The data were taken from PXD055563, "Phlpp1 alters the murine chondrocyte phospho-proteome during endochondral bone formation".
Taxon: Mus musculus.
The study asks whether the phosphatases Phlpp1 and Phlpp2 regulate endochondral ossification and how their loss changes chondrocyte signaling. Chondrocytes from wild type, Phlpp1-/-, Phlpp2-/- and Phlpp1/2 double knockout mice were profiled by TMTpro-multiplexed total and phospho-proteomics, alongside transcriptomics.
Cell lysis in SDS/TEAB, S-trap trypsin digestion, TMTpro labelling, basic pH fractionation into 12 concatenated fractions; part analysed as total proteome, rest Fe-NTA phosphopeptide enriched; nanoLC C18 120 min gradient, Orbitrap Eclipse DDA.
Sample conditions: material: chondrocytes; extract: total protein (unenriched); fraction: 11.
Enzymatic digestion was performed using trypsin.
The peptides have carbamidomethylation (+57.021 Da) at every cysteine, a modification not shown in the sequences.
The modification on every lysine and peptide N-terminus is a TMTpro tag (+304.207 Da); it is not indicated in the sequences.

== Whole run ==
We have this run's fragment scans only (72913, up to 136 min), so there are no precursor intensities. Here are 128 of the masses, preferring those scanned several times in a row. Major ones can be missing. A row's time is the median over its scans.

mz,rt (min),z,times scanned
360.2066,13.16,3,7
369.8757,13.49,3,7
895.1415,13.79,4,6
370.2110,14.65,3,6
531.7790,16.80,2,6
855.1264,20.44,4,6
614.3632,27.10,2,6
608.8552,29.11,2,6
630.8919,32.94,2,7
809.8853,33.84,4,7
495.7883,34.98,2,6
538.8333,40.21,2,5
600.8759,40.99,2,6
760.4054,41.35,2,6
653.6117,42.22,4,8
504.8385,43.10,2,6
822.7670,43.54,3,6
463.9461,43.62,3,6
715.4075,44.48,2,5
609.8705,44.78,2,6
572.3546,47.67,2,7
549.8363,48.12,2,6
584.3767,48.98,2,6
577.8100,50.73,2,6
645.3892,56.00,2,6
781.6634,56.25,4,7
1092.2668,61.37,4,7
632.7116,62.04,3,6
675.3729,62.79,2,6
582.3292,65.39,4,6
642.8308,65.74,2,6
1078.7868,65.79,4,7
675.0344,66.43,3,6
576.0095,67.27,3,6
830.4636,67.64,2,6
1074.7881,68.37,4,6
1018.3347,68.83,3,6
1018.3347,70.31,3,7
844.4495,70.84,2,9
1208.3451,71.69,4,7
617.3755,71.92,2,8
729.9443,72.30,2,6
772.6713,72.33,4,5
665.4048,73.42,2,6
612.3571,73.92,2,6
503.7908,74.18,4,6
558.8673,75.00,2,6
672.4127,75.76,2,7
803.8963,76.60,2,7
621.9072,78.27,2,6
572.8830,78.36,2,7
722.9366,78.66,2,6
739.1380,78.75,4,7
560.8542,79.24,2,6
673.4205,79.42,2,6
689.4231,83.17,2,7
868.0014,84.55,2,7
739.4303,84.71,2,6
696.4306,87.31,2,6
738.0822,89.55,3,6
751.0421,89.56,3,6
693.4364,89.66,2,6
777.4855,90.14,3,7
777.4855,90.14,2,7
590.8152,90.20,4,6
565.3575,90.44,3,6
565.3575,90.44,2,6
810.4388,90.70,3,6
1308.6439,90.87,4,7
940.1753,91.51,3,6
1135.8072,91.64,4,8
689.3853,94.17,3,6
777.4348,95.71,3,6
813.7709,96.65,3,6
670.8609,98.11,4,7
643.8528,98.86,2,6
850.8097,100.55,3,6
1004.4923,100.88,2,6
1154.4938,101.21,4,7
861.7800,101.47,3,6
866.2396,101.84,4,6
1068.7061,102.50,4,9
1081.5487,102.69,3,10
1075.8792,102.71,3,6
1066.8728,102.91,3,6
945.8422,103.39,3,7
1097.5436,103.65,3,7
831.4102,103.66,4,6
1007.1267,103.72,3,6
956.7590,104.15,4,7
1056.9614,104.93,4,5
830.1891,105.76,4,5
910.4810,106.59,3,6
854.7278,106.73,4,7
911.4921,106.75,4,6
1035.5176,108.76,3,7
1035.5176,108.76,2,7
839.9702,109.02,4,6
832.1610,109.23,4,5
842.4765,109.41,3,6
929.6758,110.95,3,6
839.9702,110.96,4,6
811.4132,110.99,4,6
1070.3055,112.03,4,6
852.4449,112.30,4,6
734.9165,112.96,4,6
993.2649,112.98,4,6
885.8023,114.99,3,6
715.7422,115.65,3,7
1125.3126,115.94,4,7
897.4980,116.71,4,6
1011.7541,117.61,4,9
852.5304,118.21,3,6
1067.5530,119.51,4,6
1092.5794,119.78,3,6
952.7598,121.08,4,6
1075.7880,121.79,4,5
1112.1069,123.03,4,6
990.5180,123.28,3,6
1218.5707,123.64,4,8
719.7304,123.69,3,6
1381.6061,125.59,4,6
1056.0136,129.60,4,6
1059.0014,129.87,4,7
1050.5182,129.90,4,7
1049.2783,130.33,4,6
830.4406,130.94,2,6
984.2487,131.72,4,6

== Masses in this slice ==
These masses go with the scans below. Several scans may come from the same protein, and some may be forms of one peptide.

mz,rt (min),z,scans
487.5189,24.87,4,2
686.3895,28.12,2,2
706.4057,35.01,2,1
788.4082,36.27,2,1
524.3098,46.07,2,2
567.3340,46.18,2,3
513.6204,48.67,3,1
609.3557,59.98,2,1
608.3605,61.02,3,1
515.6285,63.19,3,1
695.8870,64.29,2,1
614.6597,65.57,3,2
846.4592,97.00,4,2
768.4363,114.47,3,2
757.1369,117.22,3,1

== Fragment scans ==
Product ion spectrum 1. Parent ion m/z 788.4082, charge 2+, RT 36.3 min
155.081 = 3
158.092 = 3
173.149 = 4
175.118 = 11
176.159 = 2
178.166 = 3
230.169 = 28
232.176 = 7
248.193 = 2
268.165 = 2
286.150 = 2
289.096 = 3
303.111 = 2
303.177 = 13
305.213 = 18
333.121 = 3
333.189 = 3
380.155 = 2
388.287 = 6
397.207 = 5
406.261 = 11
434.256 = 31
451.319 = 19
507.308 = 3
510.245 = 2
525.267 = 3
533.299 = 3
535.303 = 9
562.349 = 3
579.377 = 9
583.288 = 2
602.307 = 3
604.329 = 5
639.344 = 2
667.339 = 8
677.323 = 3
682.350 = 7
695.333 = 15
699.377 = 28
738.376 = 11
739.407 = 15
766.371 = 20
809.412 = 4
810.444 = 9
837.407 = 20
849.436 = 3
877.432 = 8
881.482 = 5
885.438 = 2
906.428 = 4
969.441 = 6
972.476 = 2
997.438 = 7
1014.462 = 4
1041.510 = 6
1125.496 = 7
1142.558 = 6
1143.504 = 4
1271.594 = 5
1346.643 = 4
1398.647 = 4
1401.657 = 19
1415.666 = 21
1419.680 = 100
Fragment ions: 451.319 [y1], 579.377 [y2], 739.407 [y3], 810.444 [y4], 881.482 [y5], 1041.510 [y6], 1142.558 [y7], 434.256 [b1], 535.303 [b2], 695.333 [b3], 766.371 [b4], 837.407 [b5], 997.438 [b6], 1125.496 [b7], 562.349 [y2-NH3], 677.323 [b3-H2O], 406.261 [a1], 507.308 [a2], 667.339 [a3], 738.376 [a4], 809.412 [a5], 969.441 [a6], 303.111 [internal CAA], 333.121 [internal TCA], 305.213 [cleaved tag]
Call: ETCAACQK, 0.99
From: LIM domain-containing protein 2 (Limd2, Q8BGB5)

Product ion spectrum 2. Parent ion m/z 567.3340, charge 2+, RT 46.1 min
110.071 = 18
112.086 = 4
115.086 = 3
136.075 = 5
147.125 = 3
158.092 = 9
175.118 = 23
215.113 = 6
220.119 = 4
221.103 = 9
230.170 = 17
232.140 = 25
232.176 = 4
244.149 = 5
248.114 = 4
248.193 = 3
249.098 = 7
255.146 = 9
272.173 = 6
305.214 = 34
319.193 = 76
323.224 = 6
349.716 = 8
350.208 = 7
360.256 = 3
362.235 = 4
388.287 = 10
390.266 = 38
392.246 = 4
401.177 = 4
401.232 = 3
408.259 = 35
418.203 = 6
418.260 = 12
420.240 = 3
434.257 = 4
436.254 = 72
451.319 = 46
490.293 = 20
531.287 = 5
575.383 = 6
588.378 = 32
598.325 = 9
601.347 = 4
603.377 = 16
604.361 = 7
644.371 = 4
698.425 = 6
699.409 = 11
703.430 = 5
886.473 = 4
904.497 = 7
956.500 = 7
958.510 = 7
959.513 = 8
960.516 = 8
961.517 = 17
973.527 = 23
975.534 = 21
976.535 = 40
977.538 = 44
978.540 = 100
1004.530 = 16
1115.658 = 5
Fragment ions: 175.118 [y1], 232.140 [y2], 418.203 [y4], 531.287 [y5], 644.371 [y6], 362.235 [b1], 490.293 [b2], 603.377 [b3], 158.092 [y1-NH3], 215.113 [y2-NH3], 401.177 [y4-NH3], 575.383 [a3], 112.086 [imm(R-NH3)], 305.214 [cleaved tag]
Call: GQIIGEGR, 0.90
From: Small ribosomal subunit protein uS5m (Mrps5, Q99N87)

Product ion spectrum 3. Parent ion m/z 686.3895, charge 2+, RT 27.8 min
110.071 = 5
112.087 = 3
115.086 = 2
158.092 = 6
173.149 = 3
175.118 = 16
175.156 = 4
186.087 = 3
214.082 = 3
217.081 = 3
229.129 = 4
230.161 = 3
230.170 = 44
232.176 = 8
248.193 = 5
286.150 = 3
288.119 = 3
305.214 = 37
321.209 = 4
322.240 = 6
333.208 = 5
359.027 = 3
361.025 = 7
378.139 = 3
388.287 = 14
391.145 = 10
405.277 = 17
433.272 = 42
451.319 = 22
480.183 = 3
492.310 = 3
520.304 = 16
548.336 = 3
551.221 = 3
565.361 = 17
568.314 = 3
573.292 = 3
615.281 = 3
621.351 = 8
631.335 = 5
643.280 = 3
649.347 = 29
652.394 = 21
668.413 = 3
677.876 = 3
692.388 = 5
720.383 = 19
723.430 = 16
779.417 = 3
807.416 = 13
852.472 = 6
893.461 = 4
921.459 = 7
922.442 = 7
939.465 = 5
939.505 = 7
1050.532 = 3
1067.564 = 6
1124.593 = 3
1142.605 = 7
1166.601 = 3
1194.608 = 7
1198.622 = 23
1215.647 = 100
Fragment ions: 451.319 [y1], 565.361 [y2], 652.394 [y3], 723.430 [y4], 852.472 [y5], 939.505 [y6], 433.272 [b1], 520.304 [b2], 649.347 [b3], 720.383 [b4], 807.416 [b5], 921.459 [b6], 548.336 [y2-NH3], 631.335 [b3-H2O], 405.277 [a1], 492.310 [a2], 621.351 [a3], 692.388 [a4], 779.417 [a5], 893.461 [a6], 677.876 [prec-NH3²⁺], 288.119 [internal SEA], 305.214 [cleaved tag]
Call: QSEASNK, 0.99
From: Nucleotide sugar transporter SLC35D1 (Slc35d1, A2AKQ0)

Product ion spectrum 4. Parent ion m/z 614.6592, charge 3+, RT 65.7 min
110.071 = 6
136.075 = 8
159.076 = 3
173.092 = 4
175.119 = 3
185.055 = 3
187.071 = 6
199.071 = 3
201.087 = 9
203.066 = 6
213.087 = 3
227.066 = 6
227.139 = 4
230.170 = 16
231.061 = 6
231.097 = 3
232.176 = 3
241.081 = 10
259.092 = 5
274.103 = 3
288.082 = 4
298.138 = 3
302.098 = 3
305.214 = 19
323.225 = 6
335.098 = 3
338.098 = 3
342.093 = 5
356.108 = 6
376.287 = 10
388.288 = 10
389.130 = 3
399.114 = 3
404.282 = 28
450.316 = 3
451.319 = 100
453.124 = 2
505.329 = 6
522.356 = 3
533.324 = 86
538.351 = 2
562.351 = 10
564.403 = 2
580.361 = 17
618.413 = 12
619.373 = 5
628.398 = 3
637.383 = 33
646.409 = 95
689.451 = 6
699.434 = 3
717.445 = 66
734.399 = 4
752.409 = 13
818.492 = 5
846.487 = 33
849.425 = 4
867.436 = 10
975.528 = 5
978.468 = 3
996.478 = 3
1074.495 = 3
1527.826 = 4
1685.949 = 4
Fragment ions: 451.319 [y1], 580.361 [y2], 637.383 [y3], 752.409 [y4], 867.436 [y5], 996.478 [y6], 404.282 [b1], 533.324 [b2], 646.409 [b3], 717.445 [b4], 846.487 [b5], 975.528 [b6], 562.351 [y2-H2O], 619.373 [y3-H2O], 734.399 [y4-H2O], 849.425 [y5-H2O], 978.468 [y6-H2O], 628.398 [b3-H2O], 699.434 [b4-H2O], 376.287 [a1], 505.329 [a2], 618.413 [a3], 689.451 [a4], 818.492 [a5], 159.076 [internal GE-CO], 173.092 [internal AE-CO], 187.071 [internal GE], 201.087 [internal AE], 203.066 [internal DD-CO], 231.061 [internal DD], 231.097 [internal EE-CO], 241.081 [internal EE-H2O], 259.092 [internal EE], 288.082 [internal DDG], 302.098 [internal DGE], 305.214 [cleaved tag]
Call: VELAEEDDGEK, 0.99
From: Serine/threonine-protein kinase WNK1 (Wnk1, P83741) (or a close relative)

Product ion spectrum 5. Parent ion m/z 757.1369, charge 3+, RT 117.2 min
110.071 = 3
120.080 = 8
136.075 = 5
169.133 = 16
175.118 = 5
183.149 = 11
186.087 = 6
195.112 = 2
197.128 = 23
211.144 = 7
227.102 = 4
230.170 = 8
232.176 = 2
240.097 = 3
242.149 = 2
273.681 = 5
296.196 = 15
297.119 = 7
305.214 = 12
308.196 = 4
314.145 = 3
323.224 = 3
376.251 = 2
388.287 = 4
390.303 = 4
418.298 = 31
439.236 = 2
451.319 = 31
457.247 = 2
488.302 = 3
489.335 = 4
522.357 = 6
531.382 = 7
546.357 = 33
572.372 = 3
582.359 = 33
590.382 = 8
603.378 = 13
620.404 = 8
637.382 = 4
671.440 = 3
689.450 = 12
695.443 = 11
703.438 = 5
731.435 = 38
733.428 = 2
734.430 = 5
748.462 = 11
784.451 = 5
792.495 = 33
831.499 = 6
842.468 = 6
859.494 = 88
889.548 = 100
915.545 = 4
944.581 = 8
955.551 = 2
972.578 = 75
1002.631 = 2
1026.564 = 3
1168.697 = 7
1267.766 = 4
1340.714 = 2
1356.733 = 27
Fragment ions: 451.319 [y1], 582.359 [y2], 695.443 [y3], 792.495 [y4], 889.548 [y5], 1002.631 [y6], 418.298 [b1], 546.357 [b2], 603.378 [b3], 731.435 [b4], 859.494 [b5], 972.578 [b6], 1168.697 [b8], 1267.766 [b9], 842.468 [b5-NH3], 955.551 [b6-NH3], 390.303 [a1], 703.438 [a4], 831.499 [a5], 944.581 [a6], 169.133 [internal PV-CO], 183.149 [internal LP-CO], 186.087 [internal QG], 195.112 [internal PP], 197.128 [internal PV], 211.144 [internal LP], 242.149 [internal QL], 296.196 [internal PVV], 308.196 [internal LPP], 314.145 [internal QGQ], 439.236 [internal PPIM], 305.214 [cleaved tag]
Call: LQGQQLPVVLPPIMK, 0.99
From: Intersectin-2 (Itsn2, Q9Z0R6)

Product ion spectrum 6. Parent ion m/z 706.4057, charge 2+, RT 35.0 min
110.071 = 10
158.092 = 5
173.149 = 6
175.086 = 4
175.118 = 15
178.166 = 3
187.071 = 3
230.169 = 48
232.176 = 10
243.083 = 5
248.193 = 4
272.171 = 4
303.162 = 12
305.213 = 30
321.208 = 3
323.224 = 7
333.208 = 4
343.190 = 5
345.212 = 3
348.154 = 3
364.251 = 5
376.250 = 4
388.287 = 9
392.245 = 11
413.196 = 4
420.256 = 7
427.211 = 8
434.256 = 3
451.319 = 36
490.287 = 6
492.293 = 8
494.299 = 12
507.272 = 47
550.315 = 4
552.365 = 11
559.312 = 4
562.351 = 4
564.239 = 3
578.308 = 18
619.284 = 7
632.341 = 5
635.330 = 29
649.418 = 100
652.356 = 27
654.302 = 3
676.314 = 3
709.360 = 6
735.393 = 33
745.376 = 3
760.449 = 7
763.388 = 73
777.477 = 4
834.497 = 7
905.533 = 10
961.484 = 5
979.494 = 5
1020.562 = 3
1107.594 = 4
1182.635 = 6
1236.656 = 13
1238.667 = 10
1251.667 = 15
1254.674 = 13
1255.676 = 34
Fragment ions: 451.319 [y1], 552.365 [y2], 649.418 [y3], 777.477 [y4], 834.497 [y5], 905.533 [y6], 1020.562 [y7], 392.245 [b1], 507.272 [b2], 578.308 [b3], 635.330 [b4], 763.388 [b5], 961.484 [b7], 760.449 [y4-NH3], 745.376 [b5-H2O], 364.251 [a1], 550.315 [a3], 735.393 [a5], 187.071 [internal DA], 305.213 [cleaved tag]
Call: SDAGQPTK, 0.99
From: Serine/threonine-protein kinase WNK1 (Wnk1, P83741)

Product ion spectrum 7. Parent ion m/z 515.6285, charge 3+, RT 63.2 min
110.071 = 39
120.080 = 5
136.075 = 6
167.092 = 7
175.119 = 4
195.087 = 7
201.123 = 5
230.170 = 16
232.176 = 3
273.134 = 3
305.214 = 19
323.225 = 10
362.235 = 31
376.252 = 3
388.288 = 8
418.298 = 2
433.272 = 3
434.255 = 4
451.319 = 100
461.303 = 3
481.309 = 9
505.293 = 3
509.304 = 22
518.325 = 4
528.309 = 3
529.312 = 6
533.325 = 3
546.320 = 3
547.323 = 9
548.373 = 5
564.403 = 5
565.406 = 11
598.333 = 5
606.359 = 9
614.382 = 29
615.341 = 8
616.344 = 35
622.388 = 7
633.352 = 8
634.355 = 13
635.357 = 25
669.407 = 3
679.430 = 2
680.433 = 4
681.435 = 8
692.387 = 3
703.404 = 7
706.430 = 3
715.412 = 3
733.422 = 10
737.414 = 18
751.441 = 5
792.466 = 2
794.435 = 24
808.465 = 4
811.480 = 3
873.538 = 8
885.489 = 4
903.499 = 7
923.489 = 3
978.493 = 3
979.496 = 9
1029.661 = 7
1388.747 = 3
Fragment ions: 451.319 [y1], 614.382 [y2], 751.441 [y3], 808.465 [y4], 923.489 [y5], 362.235 [b1], 509.304 [b2], 622.388 [b3], 737.414 [b4], 794.435 [b5], 481.309 [a2], 167.092 [internal GH-CO], 195.087 [internal GH], 110.071 [imm(H)], 120.080 [imm(F)], 136.075 [imm(Y)], 305.214 [cleaved tag]
Call: GFIDGHYK, 0.99
From: Inter-alpha-trypsin inhibitor heavy chain H2 (Itih2, Q61703)

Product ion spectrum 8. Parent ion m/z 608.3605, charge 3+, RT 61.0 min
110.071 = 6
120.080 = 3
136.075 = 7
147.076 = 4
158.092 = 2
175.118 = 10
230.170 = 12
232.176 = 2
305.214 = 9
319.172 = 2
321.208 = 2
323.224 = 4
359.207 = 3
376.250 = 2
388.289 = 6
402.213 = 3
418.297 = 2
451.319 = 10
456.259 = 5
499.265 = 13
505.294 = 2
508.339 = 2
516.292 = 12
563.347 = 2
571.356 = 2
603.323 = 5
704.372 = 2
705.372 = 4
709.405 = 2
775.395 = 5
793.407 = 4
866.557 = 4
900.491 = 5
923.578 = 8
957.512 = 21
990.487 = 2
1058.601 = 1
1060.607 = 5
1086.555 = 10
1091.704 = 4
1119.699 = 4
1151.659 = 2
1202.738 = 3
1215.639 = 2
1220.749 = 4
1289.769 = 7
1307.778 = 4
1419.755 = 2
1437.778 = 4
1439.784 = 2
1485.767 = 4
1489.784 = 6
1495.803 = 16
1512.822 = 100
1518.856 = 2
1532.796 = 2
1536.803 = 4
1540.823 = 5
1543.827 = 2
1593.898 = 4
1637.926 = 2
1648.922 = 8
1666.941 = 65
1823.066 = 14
Fragment ions: 175.118 [y1], 516.292 [y4], 603.323 [y5], 704.372 [y6], 900.491 [y8], 957.512 [y9], 1086.555 [y10], 866.557 [b2], 923.578 [b3], 1119.699 [b5], 1220.749 [b6], 1307.778 [b7], 158.092 [y1-NH3], 402.213 [y3-NH3], 499.265 [y4-NH3], 1202.738 [b6-H2O], 1289.769 [b7-H2O], 1091.704 [a5], 1823.066 [prec], 120.080 [imm(F)], 305.214 [cleaved tag]
Call: KEGPVTSPPFR, 0.99
From: Serine/threonine-protein kinase WNK1 (Wnk1, P83741)

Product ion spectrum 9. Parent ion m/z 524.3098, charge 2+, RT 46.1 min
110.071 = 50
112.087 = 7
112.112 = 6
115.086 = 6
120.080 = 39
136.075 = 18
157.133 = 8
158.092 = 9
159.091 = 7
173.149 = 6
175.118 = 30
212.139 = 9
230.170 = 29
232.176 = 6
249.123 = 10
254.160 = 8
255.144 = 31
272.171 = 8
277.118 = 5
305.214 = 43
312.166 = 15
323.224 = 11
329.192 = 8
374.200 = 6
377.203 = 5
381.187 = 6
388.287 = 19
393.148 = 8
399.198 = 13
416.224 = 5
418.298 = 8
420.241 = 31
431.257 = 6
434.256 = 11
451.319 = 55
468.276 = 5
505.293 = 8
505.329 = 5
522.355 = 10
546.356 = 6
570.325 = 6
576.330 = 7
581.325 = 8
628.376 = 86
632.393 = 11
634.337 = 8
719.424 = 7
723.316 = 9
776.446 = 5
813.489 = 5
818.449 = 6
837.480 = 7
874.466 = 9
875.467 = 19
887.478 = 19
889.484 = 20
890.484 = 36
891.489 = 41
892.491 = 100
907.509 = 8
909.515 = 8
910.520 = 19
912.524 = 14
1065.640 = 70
Fragment ions: 175.118 [y1], 272.171 [y2], 329.192 [y3], 416.224 [y4], 628.376 [y6], 420.241 [b1], 632.393 [b3], 719.424 [b4], 776.446 [b5], 158.092 [y1-NH3], 254.160 [y2-H2O], 255.144 [y2-NH3], 312.166 [y3-NH3], 399.198 [y4-NH3], 505.329 [a2], 112.087 [imm(R-NH3)], 305.214 [cleaved tag]
Call: DIVSGPR, 0.98
From: Apoptosis-stimulating of p53 protein 2 (Tp53bp2, Q8CG79)

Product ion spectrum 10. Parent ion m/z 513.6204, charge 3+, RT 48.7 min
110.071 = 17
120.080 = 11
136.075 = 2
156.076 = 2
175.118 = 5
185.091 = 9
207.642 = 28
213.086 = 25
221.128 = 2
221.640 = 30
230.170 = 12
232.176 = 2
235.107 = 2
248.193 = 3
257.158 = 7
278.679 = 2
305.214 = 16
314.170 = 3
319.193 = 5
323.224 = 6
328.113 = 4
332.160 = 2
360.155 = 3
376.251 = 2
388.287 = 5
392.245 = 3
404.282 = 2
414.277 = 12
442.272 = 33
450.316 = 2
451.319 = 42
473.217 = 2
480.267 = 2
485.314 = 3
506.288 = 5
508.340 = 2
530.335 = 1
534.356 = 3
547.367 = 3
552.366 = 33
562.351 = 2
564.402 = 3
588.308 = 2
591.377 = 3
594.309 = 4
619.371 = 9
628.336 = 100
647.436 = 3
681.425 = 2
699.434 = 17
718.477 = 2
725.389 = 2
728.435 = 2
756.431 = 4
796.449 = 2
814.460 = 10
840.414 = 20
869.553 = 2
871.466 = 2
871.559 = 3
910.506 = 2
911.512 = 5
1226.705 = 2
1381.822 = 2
Fragment ions: 451.319 [y1], 552.366 [y2], 699.434 [y3], 814.460 [y4], 911.512 [y5], 442.272 [b1], 221.640 [b1²⁺], 257.158 [b2²⁺], 628.336 [b3], 725.389 [b4], 840.414 [b5], 534.356 [y2-H2O], 681.425 [y3-H2O], 796.449 [y4-H2O], 414.277 [a1], 485.314 [a2], 185.091 [internal DP-CO], 213.086 [internal DP], 328.113 [internal DPD], 360.155 [internal PDF], 110.071 [imm(H)], 120.080 [imm(F)], 305.214 [cleaved tag]
Call: HADPDFTK, 0.99
From: Inter-alpha-trypsin inhibitor heavy chain H2 (Itih2, Q61703)

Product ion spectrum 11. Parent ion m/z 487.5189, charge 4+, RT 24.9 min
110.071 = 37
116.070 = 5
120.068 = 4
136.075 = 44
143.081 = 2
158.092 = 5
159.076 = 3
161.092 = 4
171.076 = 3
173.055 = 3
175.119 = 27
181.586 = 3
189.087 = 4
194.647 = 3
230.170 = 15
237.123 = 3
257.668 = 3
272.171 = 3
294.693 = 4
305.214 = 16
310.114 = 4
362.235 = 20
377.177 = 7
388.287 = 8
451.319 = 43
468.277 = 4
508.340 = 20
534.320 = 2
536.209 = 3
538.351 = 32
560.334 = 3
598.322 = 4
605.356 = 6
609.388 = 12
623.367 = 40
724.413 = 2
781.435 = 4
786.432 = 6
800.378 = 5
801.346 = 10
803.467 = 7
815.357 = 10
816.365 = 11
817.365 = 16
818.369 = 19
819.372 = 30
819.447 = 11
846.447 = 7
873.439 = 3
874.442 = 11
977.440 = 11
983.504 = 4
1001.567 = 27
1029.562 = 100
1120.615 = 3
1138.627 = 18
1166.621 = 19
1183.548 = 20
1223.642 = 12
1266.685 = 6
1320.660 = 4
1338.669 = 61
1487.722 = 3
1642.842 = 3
Fragment ions: 451.319 [y1], 538.351 [y2], 609.388 [y3], 724.413 [y4], 781.435 [y5], 362.235 [b1], 560.334 [b3], 803.467 [b5], 1029.562 [b7], 1166.621 [b8], 1223.642 [b9], 1338.669 [b10], 1320.660 [b10-H2O], 1001.567 [a7], 1138.627 [a8], 159.076 [internal AS], 161.092 [internal TS-CO], 171.076 [internal TS-H2O], 173.055 [internal GD], 189.087 [internal TS], 310.114 [internal HGD], 536.209 [internal PEHGD], 110.071 [imm(H)], 305.214 [cleaved tag]
Call: GPTSRPEHGDASK, 0.99
From: HCLS1-binding protein 3 (Hs1bp3, Q3TC93)

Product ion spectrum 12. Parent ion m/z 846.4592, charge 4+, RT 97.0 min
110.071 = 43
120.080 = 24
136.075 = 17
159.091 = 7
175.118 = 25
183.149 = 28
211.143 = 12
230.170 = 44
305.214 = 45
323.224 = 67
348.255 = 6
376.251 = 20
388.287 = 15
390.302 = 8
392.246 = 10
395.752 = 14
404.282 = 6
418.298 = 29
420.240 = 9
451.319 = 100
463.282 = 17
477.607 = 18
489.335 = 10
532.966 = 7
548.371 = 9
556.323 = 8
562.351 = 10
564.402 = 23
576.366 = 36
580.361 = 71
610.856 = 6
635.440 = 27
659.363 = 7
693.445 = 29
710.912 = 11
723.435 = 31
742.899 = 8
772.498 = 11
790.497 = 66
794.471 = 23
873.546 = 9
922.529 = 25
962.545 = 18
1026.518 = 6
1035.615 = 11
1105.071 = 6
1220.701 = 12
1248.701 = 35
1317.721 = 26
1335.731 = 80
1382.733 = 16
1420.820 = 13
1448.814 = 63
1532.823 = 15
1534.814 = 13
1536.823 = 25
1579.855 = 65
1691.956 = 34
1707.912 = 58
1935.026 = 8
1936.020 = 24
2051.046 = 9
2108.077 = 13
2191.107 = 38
Fragment ions: 451.319 [y1], 463.282 [b2], 576.366 [b3], 723.435 [b4], 548.371 [a3], 120.080 [imm(F)], 136.075 [imm(Y)], 305.214 [cleaved tag]
Call: TGIFPSNYVRPKDQENFGN[Deamidated]ASK, 0.40; or TGIFPSNYVRPKDQEN[Deamidated]FGNASK, 0.05
From: Intersectin-2 (Itsn2, Q9Z0R6), if the peptide is right

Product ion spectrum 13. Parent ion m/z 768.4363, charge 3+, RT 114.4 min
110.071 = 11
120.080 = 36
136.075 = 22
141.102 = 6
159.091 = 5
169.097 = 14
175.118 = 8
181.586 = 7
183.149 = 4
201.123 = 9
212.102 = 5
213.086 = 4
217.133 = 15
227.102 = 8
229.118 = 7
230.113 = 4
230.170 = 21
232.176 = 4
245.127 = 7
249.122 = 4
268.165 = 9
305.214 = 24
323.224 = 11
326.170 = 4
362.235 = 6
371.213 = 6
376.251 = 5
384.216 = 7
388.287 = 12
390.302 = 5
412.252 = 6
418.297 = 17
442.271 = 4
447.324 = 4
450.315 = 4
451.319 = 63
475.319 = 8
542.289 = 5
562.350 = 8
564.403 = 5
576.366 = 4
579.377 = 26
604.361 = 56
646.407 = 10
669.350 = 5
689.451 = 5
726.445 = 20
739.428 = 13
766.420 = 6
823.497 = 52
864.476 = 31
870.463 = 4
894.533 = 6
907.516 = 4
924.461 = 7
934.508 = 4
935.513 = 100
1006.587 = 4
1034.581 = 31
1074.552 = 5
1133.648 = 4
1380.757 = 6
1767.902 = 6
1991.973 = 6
Fragment ions: 451.319 [y1], 579.377 [y2], 726.445 [y3], 823.497 [y4], 412.252 [y4²⁺], 894.533 [y5], 362.235 [b1], 475.319 [b2], 604.361 [b3], 864.476 [b5], 935.513 [b6], 1034.581 [b7], 1133.648 [b8], 562.350 [y2-NH3], 447.324 [a2], 576.366 [a3], 907.516 [a6], 1006.587 [a7], 141.102 [internal PA-CO], 169.097 [internal PA], 201.123 [internal VE-CO], 217.133 [internal PF-CO], 229.118 [internal VE], 245.127 [internal PF], 268.165 [internal PAV], 120.080 [imm(F)], 136.075 [imm(Y)], 305.214 [cleaved tag]
Call: GLEYPAVVEFAPFQK, 0.99
From: UPF3 regulator of nonsense transcripts homolog A (Yeast) (Upf3a, Q3ULJ3)

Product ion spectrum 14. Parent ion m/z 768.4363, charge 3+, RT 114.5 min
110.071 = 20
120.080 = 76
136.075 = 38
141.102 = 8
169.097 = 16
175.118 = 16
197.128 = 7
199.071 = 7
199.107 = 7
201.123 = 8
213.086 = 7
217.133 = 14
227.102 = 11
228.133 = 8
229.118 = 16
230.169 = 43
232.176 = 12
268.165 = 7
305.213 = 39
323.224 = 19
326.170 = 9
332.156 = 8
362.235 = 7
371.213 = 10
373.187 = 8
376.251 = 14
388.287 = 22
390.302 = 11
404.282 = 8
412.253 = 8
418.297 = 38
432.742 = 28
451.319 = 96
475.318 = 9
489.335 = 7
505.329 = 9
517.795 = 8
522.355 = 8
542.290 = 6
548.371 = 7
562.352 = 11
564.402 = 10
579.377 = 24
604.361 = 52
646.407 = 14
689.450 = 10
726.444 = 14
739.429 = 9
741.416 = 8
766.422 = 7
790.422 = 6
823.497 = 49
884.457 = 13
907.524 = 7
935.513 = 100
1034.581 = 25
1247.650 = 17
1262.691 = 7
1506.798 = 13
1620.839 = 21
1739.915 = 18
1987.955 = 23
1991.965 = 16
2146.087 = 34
Same precursor as scan 13 and at about the same time. Shared peaks include scan 13's b3, b6, b7, y1, y2, y3, y4 and y4²⁺.
Fragment ions: 451.319 [y1], 579.377 [y2], 726.444 [y3], 823.497 [y4], 412.253 [y4²⁺], 362.235 [b1], 475.318 [b2], 604.361 [b3], 935.513 [b6], 1034.581 [b7], 1262.691 [b9], 562.352 [y2-NH3], 907.524 [a6], 141.102 [internal PA-CO], 169.097 [internal PA], 201.123 [internal VE-CO], 229.118 [internal VE], 268.165 [internal PAV], 373.187 [internal PFQ], 120.080 [imm(F)], 136.075 [imm(Y)], 305.213 [cleaved tag]
Call: GLEYPAVVEFAPFQK, 0.99
From: UPF3 regulator of nonsense transcripts homolog A (Yeast) (Upf3a, Q3ULJ3)

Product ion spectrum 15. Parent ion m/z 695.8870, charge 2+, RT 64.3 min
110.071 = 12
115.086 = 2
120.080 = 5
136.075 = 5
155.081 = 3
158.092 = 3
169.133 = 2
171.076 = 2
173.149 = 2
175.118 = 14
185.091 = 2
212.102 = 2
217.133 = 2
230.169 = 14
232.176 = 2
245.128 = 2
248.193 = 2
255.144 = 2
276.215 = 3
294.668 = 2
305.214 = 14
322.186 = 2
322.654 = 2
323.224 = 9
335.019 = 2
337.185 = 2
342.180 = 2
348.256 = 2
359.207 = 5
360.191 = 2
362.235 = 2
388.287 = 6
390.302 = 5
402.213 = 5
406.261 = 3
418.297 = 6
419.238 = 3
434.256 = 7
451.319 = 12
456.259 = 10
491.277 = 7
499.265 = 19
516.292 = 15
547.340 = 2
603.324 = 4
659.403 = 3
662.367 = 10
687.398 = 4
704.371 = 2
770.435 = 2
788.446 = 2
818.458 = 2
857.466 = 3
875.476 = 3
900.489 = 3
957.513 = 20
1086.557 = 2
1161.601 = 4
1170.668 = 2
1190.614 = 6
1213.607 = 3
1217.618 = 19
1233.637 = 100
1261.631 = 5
Against scan 8, the neutral mass is about 432.30 Da lighter. Shared peaks include scan 8's y1, y4, y5, y6, y8 and y9. Moved by the same mass: scan 8's b2 to 434.256 (b1 here), b3 to 491.277 (b2 here), b5 to 687.398 (b4 here), b6 to 788.446 (b5 here), b7 to 875.476 (b6 here).
Fragment ions: 175.118 [y1], 322.186 [y2], 419.238 [y3], 516.292 [y4], 603.324 [y5], 704.371 [y6], 900.489 [y8], 957.513 [y9], 434.256 [b1], 491.277 [b2], 687.398 [b4], 788.446 [b5], 875.476 [b6], 158.092 [y1-NH3], 402.213 [y3-NH3], 499.265 [y4-NH3], 770.435 [b5-H2O], 857.466 [b6-H2O], 406.261 [a1], 659.403 [a4], 342.180 [internal PPF], 120.080 [imm(F)], 305.214 [cleaved tag]
Call: EGPVTSPPFR, 0.99
From: Serine/threonine-protein kinase WNK1 (Wnk1, P83741)

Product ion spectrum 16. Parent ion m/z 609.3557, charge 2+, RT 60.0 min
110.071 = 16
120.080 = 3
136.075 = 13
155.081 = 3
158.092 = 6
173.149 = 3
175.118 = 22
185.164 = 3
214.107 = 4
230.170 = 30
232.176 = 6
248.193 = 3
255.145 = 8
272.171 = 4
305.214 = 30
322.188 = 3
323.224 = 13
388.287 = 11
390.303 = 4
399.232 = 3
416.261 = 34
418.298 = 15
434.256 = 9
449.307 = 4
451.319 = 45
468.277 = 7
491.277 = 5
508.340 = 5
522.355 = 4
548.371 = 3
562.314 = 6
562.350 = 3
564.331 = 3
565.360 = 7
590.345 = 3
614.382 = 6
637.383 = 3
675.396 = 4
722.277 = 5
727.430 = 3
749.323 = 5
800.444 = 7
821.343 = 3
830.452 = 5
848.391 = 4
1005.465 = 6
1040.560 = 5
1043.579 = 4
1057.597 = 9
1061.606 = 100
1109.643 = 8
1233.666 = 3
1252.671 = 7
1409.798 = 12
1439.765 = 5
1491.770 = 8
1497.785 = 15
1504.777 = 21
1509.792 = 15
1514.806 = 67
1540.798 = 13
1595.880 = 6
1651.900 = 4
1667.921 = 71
Fragment ions: -
Call: none found

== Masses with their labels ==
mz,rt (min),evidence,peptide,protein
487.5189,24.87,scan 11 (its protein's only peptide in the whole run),GPTSRPEHGDASK,Hs1bp3 (rests on one peptide)
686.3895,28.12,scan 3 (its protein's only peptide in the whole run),QSEASNK,Slc35d1 (rests on one peptide)
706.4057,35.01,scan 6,SDAGQPTK,Wnk1
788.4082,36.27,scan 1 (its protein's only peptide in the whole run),ETCAACQK,Limd2 (rests on one peptide)
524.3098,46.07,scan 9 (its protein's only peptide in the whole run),DIVSGPR,Tp53bp2 (rests on one peptide)
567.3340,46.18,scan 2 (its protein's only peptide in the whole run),GQIIGEGR,Mrps5 (rests on one peptide)
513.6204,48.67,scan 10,HADPDFTK,Itih2
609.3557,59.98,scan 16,unknown,-
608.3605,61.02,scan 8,KEGPVTSPPFR,Wnk1
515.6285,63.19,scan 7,GFIDGHYK,Itih2
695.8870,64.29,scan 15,EGPVTSPPFR,Wnk1
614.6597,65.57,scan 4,VELAEEDDGEK,Wnk1 (or a close relative)
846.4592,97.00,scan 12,TGIFPSNYVRPKDQENFGN[Deamidated]ASK (only a guess),"Itsn2, if the peptide is right"
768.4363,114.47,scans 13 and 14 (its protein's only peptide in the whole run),GLEYPAVVEFAPFQK,Upf3a (rests on one peptide)
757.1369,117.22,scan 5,LQGQQLPVVLPPIMK,Itsn2

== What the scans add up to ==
- Scans 4, 6, 8 and 15: 4 peptides of Serine/threonine-protein kinase WNK1 (Wnk1, P83741). These scans cover residues 487-497, 1930-1937 and 1967-1977 of its 2377 residues. 1 of the peptides could also come from a close relative.
- Scans 7 and 10: 2 peptides of Inter-alpha-trypsin inhibitor heavy chain H2 (Itih2, Q61703). These scans cover residues 574-581 and 925-932 of its 946 residues.